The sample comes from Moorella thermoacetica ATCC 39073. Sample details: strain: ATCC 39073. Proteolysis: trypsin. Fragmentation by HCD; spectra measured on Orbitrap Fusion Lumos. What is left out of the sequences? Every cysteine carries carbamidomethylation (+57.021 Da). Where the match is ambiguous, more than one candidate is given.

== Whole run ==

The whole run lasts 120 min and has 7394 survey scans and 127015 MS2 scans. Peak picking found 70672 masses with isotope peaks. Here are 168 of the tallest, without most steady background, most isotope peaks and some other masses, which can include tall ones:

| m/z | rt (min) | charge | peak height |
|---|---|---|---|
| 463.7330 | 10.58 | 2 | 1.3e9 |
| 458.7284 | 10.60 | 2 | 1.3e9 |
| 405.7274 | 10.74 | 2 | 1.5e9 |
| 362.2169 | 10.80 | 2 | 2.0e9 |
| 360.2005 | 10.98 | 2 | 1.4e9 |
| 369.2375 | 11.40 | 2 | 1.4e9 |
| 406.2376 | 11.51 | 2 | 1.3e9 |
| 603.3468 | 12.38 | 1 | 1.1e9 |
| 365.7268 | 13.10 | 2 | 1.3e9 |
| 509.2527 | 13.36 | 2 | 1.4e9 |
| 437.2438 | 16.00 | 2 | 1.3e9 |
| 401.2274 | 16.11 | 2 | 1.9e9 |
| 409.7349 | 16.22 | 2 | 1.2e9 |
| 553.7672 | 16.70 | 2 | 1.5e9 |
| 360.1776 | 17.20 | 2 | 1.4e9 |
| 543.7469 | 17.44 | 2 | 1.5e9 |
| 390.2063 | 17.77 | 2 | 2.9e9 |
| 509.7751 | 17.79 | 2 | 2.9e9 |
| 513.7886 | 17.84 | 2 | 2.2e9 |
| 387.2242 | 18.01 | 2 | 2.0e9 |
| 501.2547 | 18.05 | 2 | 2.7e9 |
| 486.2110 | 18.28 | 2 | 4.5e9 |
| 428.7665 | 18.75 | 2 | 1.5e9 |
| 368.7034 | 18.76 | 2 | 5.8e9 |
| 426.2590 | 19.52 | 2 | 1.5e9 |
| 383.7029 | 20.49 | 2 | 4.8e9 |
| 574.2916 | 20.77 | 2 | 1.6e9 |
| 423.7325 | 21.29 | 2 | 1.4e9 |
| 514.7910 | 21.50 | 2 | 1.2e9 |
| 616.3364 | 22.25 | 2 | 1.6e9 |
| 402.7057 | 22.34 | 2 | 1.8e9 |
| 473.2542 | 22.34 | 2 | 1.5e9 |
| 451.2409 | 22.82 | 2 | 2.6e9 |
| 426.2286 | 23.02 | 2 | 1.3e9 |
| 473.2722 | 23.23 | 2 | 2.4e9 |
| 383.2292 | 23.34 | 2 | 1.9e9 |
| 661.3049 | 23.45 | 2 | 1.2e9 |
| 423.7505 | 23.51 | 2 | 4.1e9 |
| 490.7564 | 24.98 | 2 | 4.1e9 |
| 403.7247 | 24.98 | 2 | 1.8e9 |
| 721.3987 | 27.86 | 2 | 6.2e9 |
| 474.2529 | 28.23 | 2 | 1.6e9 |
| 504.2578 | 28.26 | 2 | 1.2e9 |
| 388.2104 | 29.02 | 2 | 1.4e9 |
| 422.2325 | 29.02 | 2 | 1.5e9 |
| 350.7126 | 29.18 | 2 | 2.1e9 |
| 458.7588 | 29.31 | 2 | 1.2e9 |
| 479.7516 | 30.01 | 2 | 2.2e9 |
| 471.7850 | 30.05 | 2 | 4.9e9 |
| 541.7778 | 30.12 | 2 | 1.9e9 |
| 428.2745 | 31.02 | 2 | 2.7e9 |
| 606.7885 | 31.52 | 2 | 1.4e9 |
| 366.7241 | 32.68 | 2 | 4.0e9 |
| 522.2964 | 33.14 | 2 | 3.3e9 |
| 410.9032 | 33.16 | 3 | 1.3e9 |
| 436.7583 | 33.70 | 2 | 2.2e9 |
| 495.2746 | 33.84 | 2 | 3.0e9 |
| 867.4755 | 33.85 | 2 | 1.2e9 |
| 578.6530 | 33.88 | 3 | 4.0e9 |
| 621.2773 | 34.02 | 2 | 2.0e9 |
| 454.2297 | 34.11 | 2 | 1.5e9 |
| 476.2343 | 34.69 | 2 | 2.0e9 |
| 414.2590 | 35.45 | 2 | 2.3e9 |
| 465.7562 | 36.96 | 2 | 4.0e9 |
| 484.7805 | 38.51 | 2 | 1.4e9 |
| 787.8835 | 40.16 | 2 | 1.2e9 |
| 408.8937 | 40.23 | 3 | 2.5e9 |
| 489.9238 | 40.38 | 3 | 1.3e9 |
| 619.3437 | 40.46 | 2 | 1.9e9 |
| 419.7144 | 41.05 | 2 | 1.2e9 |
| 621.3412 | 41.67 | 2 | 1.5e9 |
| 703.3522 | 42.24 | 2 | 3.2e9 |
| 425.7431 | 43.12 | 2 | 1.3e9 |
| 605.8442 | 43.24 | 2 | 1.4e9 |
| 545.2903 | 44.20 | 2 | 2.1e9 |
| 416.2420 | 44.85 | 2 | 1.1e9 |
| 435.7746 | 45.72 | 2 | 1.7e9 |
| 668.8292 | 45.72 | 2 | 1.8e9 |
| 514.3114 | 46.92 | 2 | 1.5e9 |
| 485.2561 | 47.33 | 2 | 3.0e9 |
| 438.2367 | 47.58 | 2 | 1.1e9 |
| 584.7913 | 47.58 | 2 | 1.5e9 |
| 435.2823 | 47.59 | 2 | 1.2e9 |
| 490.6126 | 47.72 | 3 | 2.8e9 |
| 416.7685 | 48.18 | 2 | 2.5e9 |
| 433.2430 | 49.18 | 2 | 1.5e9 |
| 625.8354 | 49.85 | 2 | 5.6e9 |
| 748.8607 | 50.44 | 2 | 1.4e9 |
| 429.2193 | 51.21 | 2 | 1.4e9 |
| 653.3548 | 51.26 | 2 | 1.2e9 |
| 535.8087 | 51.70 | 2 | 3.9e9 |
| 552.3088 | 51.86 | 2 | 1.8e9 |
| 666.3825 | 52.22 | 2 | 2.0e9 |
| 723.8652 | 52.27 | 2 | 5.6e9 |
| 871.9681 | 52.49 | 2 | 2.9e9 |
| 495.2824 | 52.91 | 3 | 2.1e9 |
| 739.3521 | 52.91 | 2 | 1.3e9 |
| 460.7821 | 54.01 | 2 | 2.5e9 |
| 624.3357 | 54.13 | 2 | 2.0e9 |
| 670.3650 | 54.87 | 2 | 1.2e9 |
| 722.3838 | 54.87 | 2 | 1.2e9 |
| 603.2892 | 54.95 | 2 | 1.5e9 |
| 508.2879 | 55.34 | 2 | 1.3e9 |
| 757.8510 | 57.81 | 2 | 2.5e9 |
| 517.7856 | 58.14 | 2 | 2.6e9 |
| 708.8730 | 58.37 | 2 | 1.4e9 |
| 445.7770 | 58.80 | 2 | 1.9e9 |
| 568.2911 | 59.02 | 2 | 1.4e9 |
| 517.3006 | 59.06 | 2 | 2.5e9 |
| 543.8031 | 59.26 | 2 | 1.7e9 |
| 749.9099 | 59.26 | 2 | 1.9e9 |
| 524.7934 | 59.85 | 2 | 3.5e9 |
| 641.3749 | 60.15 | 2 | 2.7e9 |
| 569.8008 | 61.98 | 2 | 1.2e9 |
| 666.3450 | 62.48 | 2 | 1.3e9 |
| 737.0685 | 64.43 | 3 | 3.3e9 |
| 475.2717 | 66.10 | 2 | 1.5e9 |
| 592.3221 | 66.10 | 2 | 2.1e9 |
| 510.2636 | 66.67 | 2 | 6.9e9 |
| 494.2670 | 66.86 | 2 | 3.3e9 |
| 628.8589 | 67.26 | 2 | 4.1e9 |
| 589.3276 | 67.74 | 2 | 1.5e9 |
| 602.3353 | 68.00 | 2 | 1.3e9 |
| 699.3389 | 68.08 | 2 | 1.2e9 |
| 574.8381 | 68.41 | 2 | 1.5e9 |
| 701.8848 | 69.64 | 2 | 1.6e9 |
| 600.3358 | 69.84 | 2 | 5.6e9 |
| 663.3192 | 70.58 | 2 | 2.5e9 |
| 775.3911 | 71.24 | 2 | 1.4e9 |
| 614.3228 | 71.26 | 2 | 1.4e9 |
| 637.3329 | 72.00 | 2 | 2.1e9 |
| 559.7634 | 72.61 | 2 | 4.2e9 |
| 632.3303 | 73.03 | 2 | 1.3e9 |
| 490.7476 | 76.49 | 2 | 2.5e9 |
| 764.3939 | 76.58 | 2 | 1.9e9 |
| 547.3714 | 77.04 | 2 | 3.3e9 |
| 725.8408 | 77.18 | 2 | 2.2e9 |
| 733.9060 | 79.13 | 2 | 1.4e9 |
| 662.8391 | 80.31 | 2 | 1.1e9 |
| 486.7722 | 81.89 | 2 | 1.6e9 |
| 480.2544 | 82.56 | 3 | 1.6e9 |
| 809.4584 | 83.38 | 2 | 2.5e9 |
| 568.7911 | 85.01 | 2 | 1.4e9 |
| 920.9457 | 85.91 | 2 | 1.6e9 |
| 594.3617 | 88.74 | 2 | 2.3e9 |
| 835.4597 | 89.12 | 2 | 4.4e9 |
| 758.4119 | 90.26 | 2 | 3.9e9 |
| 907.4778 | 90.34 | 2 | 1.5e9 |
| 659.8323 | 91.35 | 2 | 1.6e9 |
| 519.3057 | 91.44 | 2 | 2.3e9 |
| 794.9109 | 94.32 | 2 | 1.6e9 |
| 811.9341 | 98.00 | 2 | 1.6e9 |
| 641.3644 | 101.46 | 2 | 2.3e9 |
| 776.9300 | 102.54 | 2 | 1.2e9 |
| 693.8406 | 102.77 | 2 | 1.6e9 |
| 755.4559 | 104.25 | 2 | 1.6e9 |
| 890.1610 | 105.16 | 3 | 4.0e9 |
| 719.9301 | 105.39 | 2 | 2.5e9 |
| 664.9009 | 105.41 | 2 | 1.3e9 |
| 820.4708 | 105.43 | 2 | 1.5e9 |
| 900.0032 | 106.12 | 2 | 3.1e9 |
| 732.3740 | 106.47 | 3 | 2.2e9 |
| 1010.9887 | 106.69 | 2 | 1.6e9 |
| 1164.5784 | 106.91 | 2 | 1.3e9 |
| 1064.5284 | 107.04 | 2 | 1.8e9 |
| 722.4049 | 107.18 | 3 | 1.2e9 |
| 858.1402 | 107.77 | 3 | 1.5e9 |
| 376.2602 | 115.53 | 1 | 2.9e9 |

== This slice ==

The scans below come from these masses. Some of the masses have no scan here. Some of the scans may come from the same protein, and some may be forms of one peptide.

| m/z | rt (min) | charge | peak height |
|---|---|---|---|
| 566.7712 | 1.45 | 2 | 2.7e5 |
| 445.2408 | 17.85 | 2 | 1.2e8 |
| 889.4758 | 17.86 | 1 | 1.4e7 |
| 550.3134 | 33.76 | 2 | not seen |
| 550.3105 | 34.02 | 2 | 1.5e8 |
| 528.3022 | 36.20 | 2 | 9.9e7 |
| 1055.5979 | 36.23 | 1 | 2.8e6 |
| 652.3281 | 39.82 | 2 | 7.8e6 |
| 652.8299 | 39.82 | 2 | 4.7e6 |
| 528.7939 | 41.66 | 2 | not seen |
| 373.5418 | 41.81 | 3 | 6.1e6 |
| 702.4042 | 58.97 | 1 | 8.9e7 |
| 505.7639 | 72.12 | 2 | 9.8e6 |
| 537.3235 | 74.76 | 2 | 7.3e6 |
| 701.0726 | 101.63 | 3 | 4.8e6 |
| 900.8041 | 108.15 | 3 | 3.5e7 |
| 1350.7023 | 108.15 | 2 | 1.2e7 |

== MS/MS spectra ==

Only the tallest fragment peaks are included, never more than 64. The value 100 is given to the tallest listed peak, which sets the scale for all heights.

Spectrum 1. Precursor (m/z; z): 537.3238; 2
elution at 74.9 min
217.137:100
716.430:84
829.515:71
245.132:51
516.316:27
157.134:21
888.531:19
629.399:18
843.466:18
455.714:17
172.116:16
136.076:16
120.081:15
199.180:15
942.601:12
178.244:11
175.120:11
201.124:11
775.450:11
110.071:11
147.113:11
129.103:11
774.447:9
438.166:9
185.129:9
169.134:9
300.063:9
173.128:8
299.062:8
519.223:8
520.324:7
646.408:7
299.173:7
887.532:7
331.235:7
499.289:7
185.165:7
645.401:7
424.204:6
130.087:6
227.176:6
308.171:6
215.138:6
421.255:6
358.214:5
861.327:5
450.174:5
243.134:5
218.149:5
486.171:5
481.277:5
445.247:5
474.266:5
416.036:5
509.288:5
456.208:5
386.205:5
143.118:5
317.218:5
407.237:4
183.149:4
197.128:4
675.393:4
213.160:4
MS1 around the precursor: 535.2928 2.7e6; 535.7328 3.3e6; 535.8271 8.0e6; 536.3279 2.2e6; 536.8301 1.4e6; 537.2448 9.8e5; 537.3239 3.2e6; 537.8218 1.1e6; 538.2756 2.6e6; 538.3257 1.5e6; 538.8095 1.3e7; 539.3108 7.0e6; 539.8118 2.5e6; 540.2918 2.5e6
Putative peptide: MLISIGQLAK
Probability: 99%
Peak assignments: 217.137: a2 | 716.430: y7 | 829.515: y8 | 245.132: b2 | 516.316: y5 | 157.134: int. LA-CO | 629.399: y6 | 199.180: int. LI-CO | 942.601: y9 | 201.124: y2-NH3 | 147.113: y1 | 129.103: y1-H2O | 185.129: int. LA | 299.173: int. IGQ | 331.235: y3 | 499.289: y5-NH3 | 130.087: y1-NH3 | 227.176: int. LI | 358.214: b3 | 218.149: y2 | 445.247: b4 | 386.205: int. SIGQ

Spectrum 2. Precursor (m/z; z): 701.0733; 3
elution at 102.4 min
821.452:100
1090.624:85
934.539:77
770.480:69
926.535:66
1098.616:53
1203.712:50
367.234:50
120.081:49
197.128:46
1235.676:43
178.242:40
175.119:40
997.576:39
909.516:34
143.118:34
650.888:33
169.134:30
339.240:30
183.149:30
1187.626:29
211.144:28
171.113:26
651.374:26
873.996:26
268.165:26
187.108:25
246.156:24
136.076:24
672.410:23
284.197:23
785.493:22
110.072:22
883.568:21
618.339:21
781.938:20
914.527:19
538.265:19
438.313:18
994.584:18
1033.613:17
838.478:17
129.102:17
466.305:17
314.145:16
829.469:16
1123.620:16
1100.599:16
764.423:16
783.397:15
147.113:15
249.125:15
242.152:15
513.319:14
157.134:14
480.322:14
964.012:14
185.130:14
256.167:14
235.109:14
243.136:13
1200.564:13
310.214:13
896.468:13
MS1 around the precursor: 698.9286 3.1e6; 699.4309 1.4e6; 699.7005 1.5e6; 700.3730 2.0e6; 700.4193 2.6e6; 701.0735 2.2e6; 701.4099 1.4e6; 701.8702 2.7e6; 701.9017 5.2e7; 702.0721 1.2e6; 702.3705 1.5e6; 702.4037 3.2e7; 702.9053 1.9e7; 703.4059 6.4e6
Putative peptide: LGLAALVEVHTAPELEVALR
Probability: 99%
Peak assignments: 926.535: y8 | 1098.616: y10 | 1235.676: y11 | 175.119: y1 | 997.576: y9 | 909.516: y17 2+ | 143.118: a2 | 171.113: b2 | 873.996: y16 2+ | 284.197: b3 | 110.072: imm. H | 618.339: y11 2+ | 781.938: y14 2+ | 838.478: y15 2+ | 829.469: y7 | 242.152: int. GLA | 256.167: int. LAA

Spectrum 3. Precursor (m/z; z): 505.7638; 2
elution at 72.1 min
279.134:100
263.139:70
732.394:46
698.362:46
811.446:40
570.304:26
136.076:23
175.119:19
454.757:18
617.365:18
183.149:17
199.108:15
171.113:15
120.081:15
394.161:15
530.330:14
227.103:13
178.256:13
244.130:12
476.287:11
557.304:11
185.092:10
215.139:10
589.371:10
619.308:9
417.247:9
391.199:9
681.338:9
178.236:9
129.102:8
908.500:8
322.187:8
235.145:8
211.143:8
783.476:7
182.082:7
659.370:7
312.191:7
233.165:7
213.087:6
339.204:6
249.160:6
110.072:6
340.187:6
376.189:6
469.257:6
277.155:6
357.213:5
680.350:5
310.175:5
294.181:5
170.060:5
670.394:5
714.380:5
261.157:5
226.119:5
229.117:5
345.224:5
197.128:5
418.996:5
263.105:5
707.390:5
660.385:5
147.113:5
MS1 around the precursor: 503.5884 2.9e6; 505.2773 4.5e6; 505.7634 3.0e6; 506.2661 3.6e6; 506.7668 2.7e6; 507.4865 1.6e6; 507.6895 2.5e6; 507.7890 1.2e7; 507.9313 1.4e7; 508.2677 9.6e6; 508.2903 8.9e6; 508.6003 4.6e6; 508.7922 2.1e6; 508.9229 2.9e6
Putative peptide: KDFIIDPY
Probability: 95%
Peak assignments: 279.134: y2 | 732.394: b6 | 136.076: imm. Y | 617.365: b5 | 120.081: imm. F | 394.161: y3 | 227.103: b2-NH3 | 244.130: b2 | 589.371: a5 | 391.199: b3 | 182.082: y1 | 376.189: int. DFI | 714.380: b6-H2O | 226.119: b2-H2O

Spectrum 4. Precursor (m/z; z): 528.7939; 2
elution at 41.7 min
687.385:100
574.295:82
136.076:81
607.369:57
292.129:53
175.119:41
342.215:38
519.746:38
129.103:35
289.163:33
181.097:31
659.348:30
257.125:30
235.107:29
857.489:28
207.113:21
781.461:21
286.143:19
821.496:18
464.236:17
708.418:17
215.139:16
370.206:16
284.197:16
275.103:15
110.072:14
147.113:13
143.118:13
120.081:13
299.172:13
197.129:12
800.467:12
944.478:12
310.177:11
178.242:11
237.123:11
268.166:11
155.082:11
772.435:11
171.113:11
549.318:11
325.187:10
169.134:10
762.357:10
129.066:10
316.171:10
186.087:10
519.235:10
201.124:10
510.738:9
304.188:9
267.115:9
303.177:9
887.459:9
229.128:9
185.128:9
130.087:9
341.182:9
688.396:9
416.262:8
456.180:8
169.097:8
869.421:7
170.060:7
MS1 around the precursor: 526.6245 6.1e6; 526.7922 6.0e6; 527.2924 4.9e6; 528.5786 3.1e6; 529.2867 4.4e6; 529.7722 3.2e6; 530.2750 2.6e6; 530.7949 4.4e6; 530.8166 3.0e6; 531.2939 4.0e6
Putative peptide: AGAGIIGIN(deam)NR
Probability: 70%
Also possible: AGAGIIGINN(deam)R, 25%
The site of the modification is ambiguous.
Peak assignments (first sequence): 687.385: y6 | 574.295: y5 | 175.119: y1 | 342.215: a5 | 289.163: y2 | 257.125: b4 | 857.489: y8 | 370.206: b5 | 284.197: int. GII | 299.172: int. GAGI | 800.467: y7 | 129.066: b2 | 186.087: int. GAG | 229.128: a4

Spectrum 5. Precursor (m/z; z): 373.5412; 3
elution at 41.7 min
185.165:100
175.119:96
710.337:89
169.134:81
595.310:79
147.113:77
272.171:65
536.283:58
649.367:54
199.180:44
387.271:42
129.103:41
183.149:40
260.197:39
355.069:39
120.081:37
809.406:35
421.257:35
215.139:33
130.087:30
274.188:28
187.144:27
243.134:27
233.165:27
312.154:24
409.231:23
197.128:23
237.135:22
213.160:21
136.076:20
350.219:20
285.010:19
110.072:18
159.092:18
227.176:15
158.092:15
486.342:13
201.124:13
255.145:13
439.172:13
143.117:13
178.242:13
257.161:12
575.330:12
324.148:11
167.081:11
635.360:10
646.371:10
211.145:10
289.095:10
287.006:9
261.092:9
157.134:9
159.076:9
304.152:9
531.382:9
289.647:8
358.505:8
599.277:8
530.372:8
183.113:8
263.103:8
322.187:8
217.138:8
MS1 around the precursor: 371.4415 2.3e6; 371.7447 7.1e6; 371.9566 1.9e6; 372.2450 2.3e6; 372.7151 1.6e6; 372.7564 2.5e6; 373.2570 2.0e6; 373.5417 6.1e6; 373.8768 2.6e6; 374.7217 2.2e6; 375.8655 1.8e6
Putative peptide: LVPVDWHPR
Probability: 99%
Peak assignments: 185.165: a2 | 175.119: y1 | 710.337: y5 | 595.310: y4 | 272.171: y2 | 809.406: y6 | 312.154: int. PVD | 409.231: y3 | 213.160: b2 | 110.072: imm. H | 159.092: imm. W | 158.092: y1-NH3 | 255.145: y2-NH3 | 439.172: int. DWH | 289.647: y4-NH3 2+

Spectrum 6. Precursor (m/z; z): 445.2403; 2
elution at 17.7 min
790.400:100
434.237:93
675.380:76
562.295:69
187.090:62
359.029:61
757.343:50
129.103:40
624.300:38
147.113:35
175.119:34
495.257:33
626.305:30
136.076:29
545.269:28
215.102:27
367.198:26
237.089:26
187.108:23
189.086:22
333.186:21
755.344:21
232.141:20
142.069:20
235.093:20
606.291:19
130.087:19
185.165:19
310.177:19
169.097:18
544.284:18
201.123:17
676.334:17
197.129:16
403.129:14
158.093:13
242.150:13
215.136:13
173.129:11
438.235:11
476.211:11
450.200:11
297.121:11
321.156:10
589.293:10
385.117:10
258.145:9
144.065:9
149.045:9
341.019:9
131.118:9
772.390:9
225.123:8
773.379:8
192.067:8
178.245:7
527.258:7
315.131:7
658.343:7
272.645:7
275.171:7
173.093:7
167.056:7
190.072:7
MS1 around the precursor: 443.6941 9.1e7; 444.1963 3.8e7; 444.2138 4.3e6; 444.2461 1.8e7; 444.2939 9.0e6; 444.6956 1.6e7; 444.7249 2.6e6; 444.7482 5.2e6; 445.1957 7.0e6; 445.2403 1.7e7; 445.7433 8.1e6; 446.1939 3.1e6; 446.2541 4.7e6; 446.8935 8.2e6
Putative peptide: VDLQTTGR
Probability: 99%
Peak assignments: 790.400: y7 | 434.237: y4 | 675.380: y6 | 562.295: y5 | 175.119: y1 | 545.269: y5-NH3 | 215.102: b2 | 187.108: a2 | 333.186: y3 | 232.141: y2 | 310.177: b3-H2O | 544.284: y5-H2O | 158.093: y1-NH3 | 242.150: int. LQ | 438.235: b4-H2O | 772.390: y7-H2O | 773.379: y7-NH3 | 658.343: b6 | 272.645: y5-H2O 2+

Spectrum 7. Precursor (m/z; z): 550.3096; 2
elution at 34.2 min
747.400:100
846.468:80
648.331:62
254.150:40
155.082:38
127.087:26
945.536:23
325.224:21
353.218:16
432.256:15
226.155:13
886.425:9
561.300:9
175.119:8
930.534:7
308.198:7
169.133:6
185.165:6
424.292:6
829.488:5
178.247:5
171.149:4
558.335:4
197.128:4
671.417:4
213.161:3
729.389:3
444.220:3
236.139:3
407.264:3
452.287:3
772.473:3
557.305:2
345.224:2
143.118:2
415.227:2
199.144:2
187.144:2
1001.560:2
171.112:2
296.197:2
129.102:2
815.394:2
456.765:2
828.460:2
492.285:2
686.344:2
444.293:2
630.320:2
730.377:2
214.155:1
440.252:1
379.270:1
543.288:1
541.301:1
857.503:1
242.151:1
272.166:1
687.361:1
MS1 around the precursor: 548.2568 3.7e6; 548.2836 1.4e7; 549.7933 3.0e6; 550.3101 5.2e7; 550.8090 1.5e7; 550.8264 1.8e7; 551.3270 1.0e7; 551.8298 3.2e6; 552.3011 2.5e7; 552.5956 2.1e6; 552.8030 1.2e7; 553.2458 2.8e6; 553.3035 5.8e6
Putative peptide: GPVVVSESGIR
Probability: 99%
Peak assignments: 747.400: y7 | 846.468: y8 | 648.331: y6 | 254.150: b3 | 155.082: b2 | 127.087: a2 | 945.536: y9 | 325.224: a4 | 353.218: b4 | 432.256: y4 | 226.155: a3 | 561.300: y5 | 175.119: y1 | 169.133: int. PV-CO | 424.292: a5 | 171.149: int. VV-CO | 197.128: int. PV | 729.389: y7-H2O | 236.139: b3-H2O | 452.287: b5 | 345.224: y3 | 415.227: y4-NH3 | 199.144: int. VV | 296.197: int. PVV | 828.460: y8-H2O | 630.320: y6-H2O | 730.377: y7-NH3 | 543.288: y5-H2O | 541.301: precursor-H2O 2+
Probable second peptide in the scan: VATGTLNAVVR, charge 2, m/z 550.82; its peaks: 171.112: b2 | 444.293: y4 | 558.335: y5 | 671.417: y6 | 772.473: y7 | 829.488: y8 | 930.534: y9

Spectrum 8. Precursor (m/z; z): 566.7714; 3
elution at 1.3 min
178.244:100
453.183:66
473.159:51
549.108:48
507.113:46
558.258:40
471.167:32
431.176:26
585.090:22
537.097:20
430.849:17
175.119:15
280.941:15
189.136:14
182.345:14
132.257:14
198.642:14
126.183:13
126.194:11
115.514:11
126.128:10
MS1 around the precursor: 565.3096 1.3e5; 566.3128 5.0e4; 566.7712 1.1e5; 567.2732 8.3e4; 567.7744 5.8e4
Putative peptide: no peptide assigned

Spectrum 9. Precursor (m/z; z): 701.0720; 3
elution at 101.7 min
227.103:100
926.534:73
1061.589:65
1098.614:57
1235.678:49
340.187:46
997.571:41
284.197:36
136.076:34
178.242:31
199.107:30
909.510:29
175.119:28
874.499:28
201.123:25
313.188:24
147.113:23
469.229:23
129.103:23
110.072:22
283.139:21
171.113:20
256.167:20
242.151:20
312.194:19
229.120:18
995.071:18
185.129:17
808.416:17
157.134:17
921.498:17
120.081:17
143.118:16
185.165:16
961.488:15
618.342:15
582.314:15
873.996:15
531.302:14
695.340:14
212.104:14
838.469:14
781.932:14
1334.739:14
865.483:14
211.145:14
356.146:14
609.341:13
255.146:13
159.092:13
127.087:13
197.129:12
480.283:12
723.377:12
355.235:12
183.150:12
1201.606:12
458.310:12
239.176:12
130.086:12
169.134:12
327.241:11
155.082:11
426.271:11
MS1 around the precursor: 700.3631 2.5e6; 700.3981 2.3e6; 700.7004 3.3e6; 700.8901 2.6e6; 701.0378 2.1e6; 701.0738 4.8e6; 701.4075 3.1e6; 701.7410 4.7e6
Same precursor as scan 2. Shared peaks include that scan's y9, y10, y11, y11 2+, y14 2+, y15 2+, y16 2+ and y17 2+.
Putative peptide: LGLAALVEVHTAPELEVALR
Probability: 99%
Peak assignments: 926.534: y8 | 1098.614: y10 | 1235.678: y11 | 340.187: int. PEL | 997.571: y9 | 284.197: b3 | 909.510: y17 2+ | 175.119: y1 | 874.499: y16 2+ M+1 | 313.188: int. GLAA | 469.229: int. PELE | 110.072: imm. H | 171.113: b2 | 256.167: int. LAA | 242.151: int. GLA | 143.118: a2 | 618.342: y11 2+ | 873.996: y16 2+ | 838.469: y15 2+ | 781.932: y14 2+ | 1334.739: y12 | 865.483: y16-NH3 2+ | 609.341: y11-H2O 2+ | 355.235: b4 | 458.310: y4 | 327.241: a4 | 426.271: b5

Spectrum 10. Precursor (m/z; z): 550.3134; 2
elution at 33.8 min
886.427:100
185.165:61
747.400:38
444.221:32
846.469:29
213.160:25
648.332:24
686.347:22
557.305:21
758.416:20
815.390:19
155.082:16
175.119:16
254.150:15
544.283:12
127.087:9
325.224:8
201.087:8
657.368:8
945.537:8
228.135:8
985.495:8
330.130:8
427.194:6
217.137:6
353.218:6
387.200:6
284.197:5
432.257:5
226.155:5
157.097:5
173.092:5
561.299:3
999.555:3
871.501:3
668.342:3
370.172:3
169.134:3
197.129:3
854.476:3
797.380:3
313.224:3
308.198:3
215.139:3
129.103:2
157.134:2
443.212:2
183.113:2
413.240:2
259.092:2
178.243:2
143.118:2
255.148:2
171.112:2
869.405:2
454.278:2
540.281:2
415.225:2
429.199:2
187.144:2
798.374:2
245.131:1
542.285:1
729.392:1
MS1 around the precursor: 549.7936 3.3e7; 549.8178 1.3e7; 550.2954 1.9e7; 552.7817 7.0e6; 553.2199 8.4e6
The same precursor as scan 7 and at about the same time. The peaks in common include scan 7's b4, y1, y4, y5, y6, y7, y8 and y9.
Putative peptide: GPVVVSESGIR
Probability: 90%
Peak assignments: 747.400: y7 | 846.469: y8 | 648.332: y6 | 155.082: b2 | 175.119: y1 | 254.150: b3 | 127.087: a2 | 325.224: a4 | 945.537: y9 | 353.218: b4 | 432.257: y4 | 226.155: a3 | 561.299: y5 | 729.392: y7-H2O
Probable second peptide in the scan: LVAEEIGPDR, charge 2, m/z 549.79; its peaks: 213.160: b2 | 284.197: b3 | 387.200: y3 | 413.240: b4 | 444.221: y4 | 542.285: b5 | 557.305: y5 | 686.347: y6 | 815.390: y7 | 886.427: y8 | 985.495: y9

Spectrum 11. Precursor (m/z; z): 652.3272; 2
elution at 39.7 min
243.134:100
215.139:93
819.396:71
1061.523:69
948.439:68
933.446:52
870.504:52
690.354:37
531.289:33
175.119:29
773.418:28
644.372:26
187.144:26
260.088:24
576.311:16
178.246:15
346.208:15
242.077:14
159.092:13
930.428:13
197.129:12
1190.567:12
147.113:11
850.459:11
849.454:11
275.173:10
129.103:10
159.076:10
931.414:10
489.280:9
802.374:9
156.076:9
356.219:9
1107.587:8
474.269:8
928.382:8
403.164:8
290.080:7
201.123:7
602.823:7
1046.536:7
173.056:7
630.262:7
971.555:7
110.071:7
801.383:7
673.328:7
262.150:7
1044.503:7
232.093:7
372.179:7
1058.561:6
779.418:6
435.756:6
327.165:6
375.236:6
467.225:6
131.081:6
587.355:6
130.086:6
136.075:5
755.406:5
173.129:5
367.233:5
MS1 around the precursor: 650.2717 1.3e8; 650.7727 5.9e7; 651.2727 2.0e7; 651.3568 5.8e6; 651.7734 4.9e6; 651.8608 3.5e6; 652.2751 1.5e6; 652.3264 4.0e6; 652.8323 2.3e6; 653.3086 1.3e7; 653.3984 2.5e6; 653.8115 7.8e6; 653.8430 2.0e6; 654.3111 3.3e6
Putative peptide: LELEENSNSLR
Probability: 99%
Peak assignments: 243.134: b2 | 215.139: a2 | 819.396: y7 | 1061.523: y9 | 948.439: y8 | 690.354: y6 | 175.119: y1 | 576.311: y5 | 930.428: y8-H2O | 1190.567: y10 | 931.414: y8-NH3 | 489.280: y4 | 802.374: y7-NH3 | 356.219: b3 | 201.123: int. SL | 801.383: y7-H2O | 673.328: y6-NH3 | 1044.503: y9-NH3 | 372.179: int. ELE | 375.236: y3 | 173.129: int. SL-CO
Probable second peptide in the scan: DGSLCELGQAGAK, charge 2, m/z 653.31; its peaks: 147.113: y1 | 173.056: b2 | 260.088: b3 | 275.173: y3 | 346.208: y4 | 474.269: y5 | 531.289: y6 | 644.372: y7 | 773.418: y8 | 933.446: y9 | 1046.536: y10

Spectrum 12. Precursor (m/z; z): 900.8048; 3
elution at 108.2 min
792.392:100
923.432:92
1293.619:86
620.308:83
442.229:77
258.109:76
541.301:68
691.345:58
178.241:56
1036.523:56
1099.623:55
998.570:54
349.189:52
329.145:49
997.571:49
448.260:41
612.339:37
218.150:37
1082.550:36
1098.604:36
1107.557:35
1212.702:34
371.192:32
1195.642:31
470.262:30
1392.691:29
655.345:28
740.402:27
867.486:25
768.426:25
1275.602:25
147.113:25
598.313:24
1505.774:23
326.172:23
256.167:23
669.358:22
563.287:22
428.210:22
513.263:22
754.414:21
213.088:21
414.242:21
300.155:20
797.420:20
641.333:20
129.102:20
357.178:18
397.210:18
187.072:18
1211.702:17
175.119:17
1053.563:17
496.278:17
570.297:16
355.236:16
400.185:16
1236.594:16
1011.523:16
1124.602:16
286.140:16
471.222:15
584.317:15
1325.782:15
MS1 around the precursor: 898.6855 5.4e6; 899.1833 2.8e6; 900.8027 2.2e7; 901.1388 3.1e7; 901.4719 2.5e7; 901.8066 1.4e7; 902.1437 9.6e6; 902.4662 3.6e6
Putative peptide: ADAALVAGAGVDAILVGEALMTAGDVMAK
Probability: 99%
Peak assignments: 792.392: y8 | 923.432: y9 | 1293.619: y13 | 620.308: y6 | 442.229: b5 | 258.109: b3 | 541.301: b6 | 691.345: y7 | 1036.523: y10 | 349.189: y3 | 329.145: b4 | 448.260: y4 | 612.339: b7 | 218.150: y2 | 1082.550: b13 | 1107.557: y11 | 371.192: int. DAAL | 1195.642: b14 | 1392.691: y14 | 740.402: b9 | 1275.602: y13-H2O | 147.113: y1 | 1505.774: y15 | 256.167: int. AAL | 669.358: b8 | 563.287: y5 | 300.155: int. DAI | 797.420: b10 | 129.102: y1-H2O | 357.178: int. VGEA | 187.072: b2 | 355.236: int. AALV | 1236.594: y12 | 1011.523: b12 | 286.140: int. VDA

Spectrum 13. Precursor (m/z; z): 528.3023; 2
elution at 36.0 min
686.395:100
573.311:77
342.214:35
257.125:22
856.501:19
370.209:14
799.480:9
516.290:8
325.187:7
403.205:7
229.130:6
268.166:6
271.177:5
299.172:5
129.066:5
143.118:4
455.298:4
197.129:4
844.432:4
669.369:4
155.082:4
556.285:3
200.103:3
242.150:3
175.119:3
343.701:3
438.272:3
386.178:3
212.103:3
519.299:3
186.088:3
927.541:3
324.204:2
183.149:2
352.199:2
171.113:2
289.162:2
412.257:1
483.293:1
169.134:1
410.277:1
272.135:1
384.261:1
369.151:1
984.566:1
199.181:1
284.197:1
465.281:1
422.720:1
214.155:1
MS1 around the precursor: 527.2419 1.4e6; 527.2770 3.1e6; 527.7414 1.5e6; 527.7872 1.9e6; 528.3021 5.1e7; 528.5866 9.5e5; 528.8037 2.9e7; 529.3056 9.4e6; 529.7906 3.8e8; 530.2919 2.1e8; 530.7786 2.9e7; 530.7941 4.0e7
Putative peptide: AGAGIIGINNR
Probability: 99%
Peak assignments: 686.395: y6 | 573.311: y5 | 342.214: a5 | 257.125: b4 | 856.501: y8 | 370.209: b5 | 799.480: y7 | 516.290: y4 | 403.205: y3 | 229.130: a4 | 299.172: int. GAGI | 129.066: b2 | 143.118: int. GI-CO | 455.298: a6 | 669.369: y6-NH3 | 556.285: y5-NH3 | 200.103: b3 | 242.150: int. AGI | 175.119: y1 | 343.701: y6 2+ | 386.178: y3-NH3 | 519.299: precursor-H2O 2+ | 186.088: int. GAG | 927.541: y9 | 352.199: b5-H2O | 171.113: int. GI | 289.162: y2 | 483.293: b6 | 272.135: y2-NH3 | 984.566: y10 | 284.197: int. GII | 465.281: b6-H2O

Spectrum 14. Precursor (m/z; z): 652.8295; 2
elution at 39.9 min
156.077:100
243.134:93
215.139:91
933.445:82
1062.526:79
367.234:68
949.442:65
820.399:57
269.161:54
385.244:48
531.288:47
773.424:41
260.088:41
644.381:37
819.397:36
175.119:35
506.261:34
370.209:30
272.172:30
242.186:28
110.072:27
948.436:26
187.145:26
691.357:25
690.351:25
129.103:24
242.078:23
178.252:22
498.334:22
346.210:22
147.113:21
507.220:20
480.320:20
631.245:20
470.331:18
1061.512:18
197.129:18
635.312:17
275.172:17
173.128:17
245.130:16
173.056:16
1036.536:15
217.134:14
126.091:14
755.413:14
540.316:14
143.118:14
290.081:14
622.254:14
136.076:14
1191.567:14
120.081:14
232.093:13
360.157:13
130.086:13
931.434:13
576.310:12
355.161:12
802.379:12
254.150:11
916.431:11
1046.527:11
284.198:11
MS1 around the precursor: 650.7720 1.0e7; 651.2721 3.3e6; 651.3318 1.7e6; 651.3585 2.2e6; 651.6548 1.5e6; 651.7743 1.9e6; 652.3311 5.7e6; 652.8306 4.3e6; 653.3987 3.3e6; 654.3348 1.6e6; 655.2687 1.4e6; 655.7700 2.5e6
Putative peptide: LELEENSNSLR isolated at M+1
Probability: 99%
Peak assignments: 243.134: b2 | 215.139: a2 | 949.442: y8 M+1 | 820.399: y7 M+1 | 819.397: y7 | 175.119: y1 | 948.436: y8 | 691.357: y6 M+1 | 690.351: y6 | 576.310: y5

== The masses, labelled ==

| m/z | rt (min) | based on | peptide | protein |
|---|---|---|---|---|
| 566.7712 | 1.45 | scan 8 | unknown | - |
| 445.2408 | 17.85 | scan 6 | VDLQTTGR | trpC |
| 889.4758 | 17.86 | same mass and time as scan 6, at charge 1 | VDLQTTGR | trpC |
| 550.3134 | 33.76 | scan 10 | GPVVVSESGIR | trpC |
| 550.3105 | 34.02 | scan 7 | GPVVVSESGIR | trpC |
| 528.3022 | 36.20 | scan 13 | AGAGIIGINNR | trpC |
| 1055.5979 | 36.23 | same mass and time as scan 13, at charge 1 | AGAGIIGINNR | trpC |
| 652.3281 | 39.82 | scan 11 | LELEENSNSLR | Uncharacterized protein (Q2RH50) |
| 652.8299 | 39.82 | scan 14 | LELEENSNSLR isolated at M+1 | Uncharacterized protein (Q2RH50) |
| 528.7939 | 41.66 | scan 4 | AGAGIIGIN(deam)NR (site uncertain) | trpC |
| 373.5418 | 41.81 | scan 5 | LVPVDWHPR | Uncharacterized protein (Q2RH50) |
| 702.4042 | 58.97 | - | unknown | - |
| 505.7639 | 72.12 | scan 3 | KDFIIDPY | trpC |
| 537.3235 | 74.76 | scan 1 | MLISIGQLAK | Uncharacterized protein (Q2RH50) |
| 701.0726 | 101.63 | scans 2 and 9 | LGLAALVEVHTAPELEVALR | trpC |
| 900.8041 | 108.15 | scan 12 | ADAALVAGAGVDAILVGEALMTAGDVMAK | trpC |
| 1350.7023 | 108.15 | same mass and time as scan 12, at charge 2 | ADAALVAGAGVDAILVGEALMTAGDVMAK | trpC |

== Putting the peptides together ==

- Scans 1, 5, 11 and 14: 3 peptides of Uncharacterized protein (Moth_1941, Q2RH50). These scans cover residues 15-24 and 36-55 of its 102 residues.
- Scans 2, 3, 4, 6, 7, 9, 10, 12 and 13: 6 peptides of Indole-3-glycerol phosphate synthase (trpC, Q2RIT7). These scans cover residues 116-123, 158-188, 195-202, 210-220 and 223-251 of its 259 residues.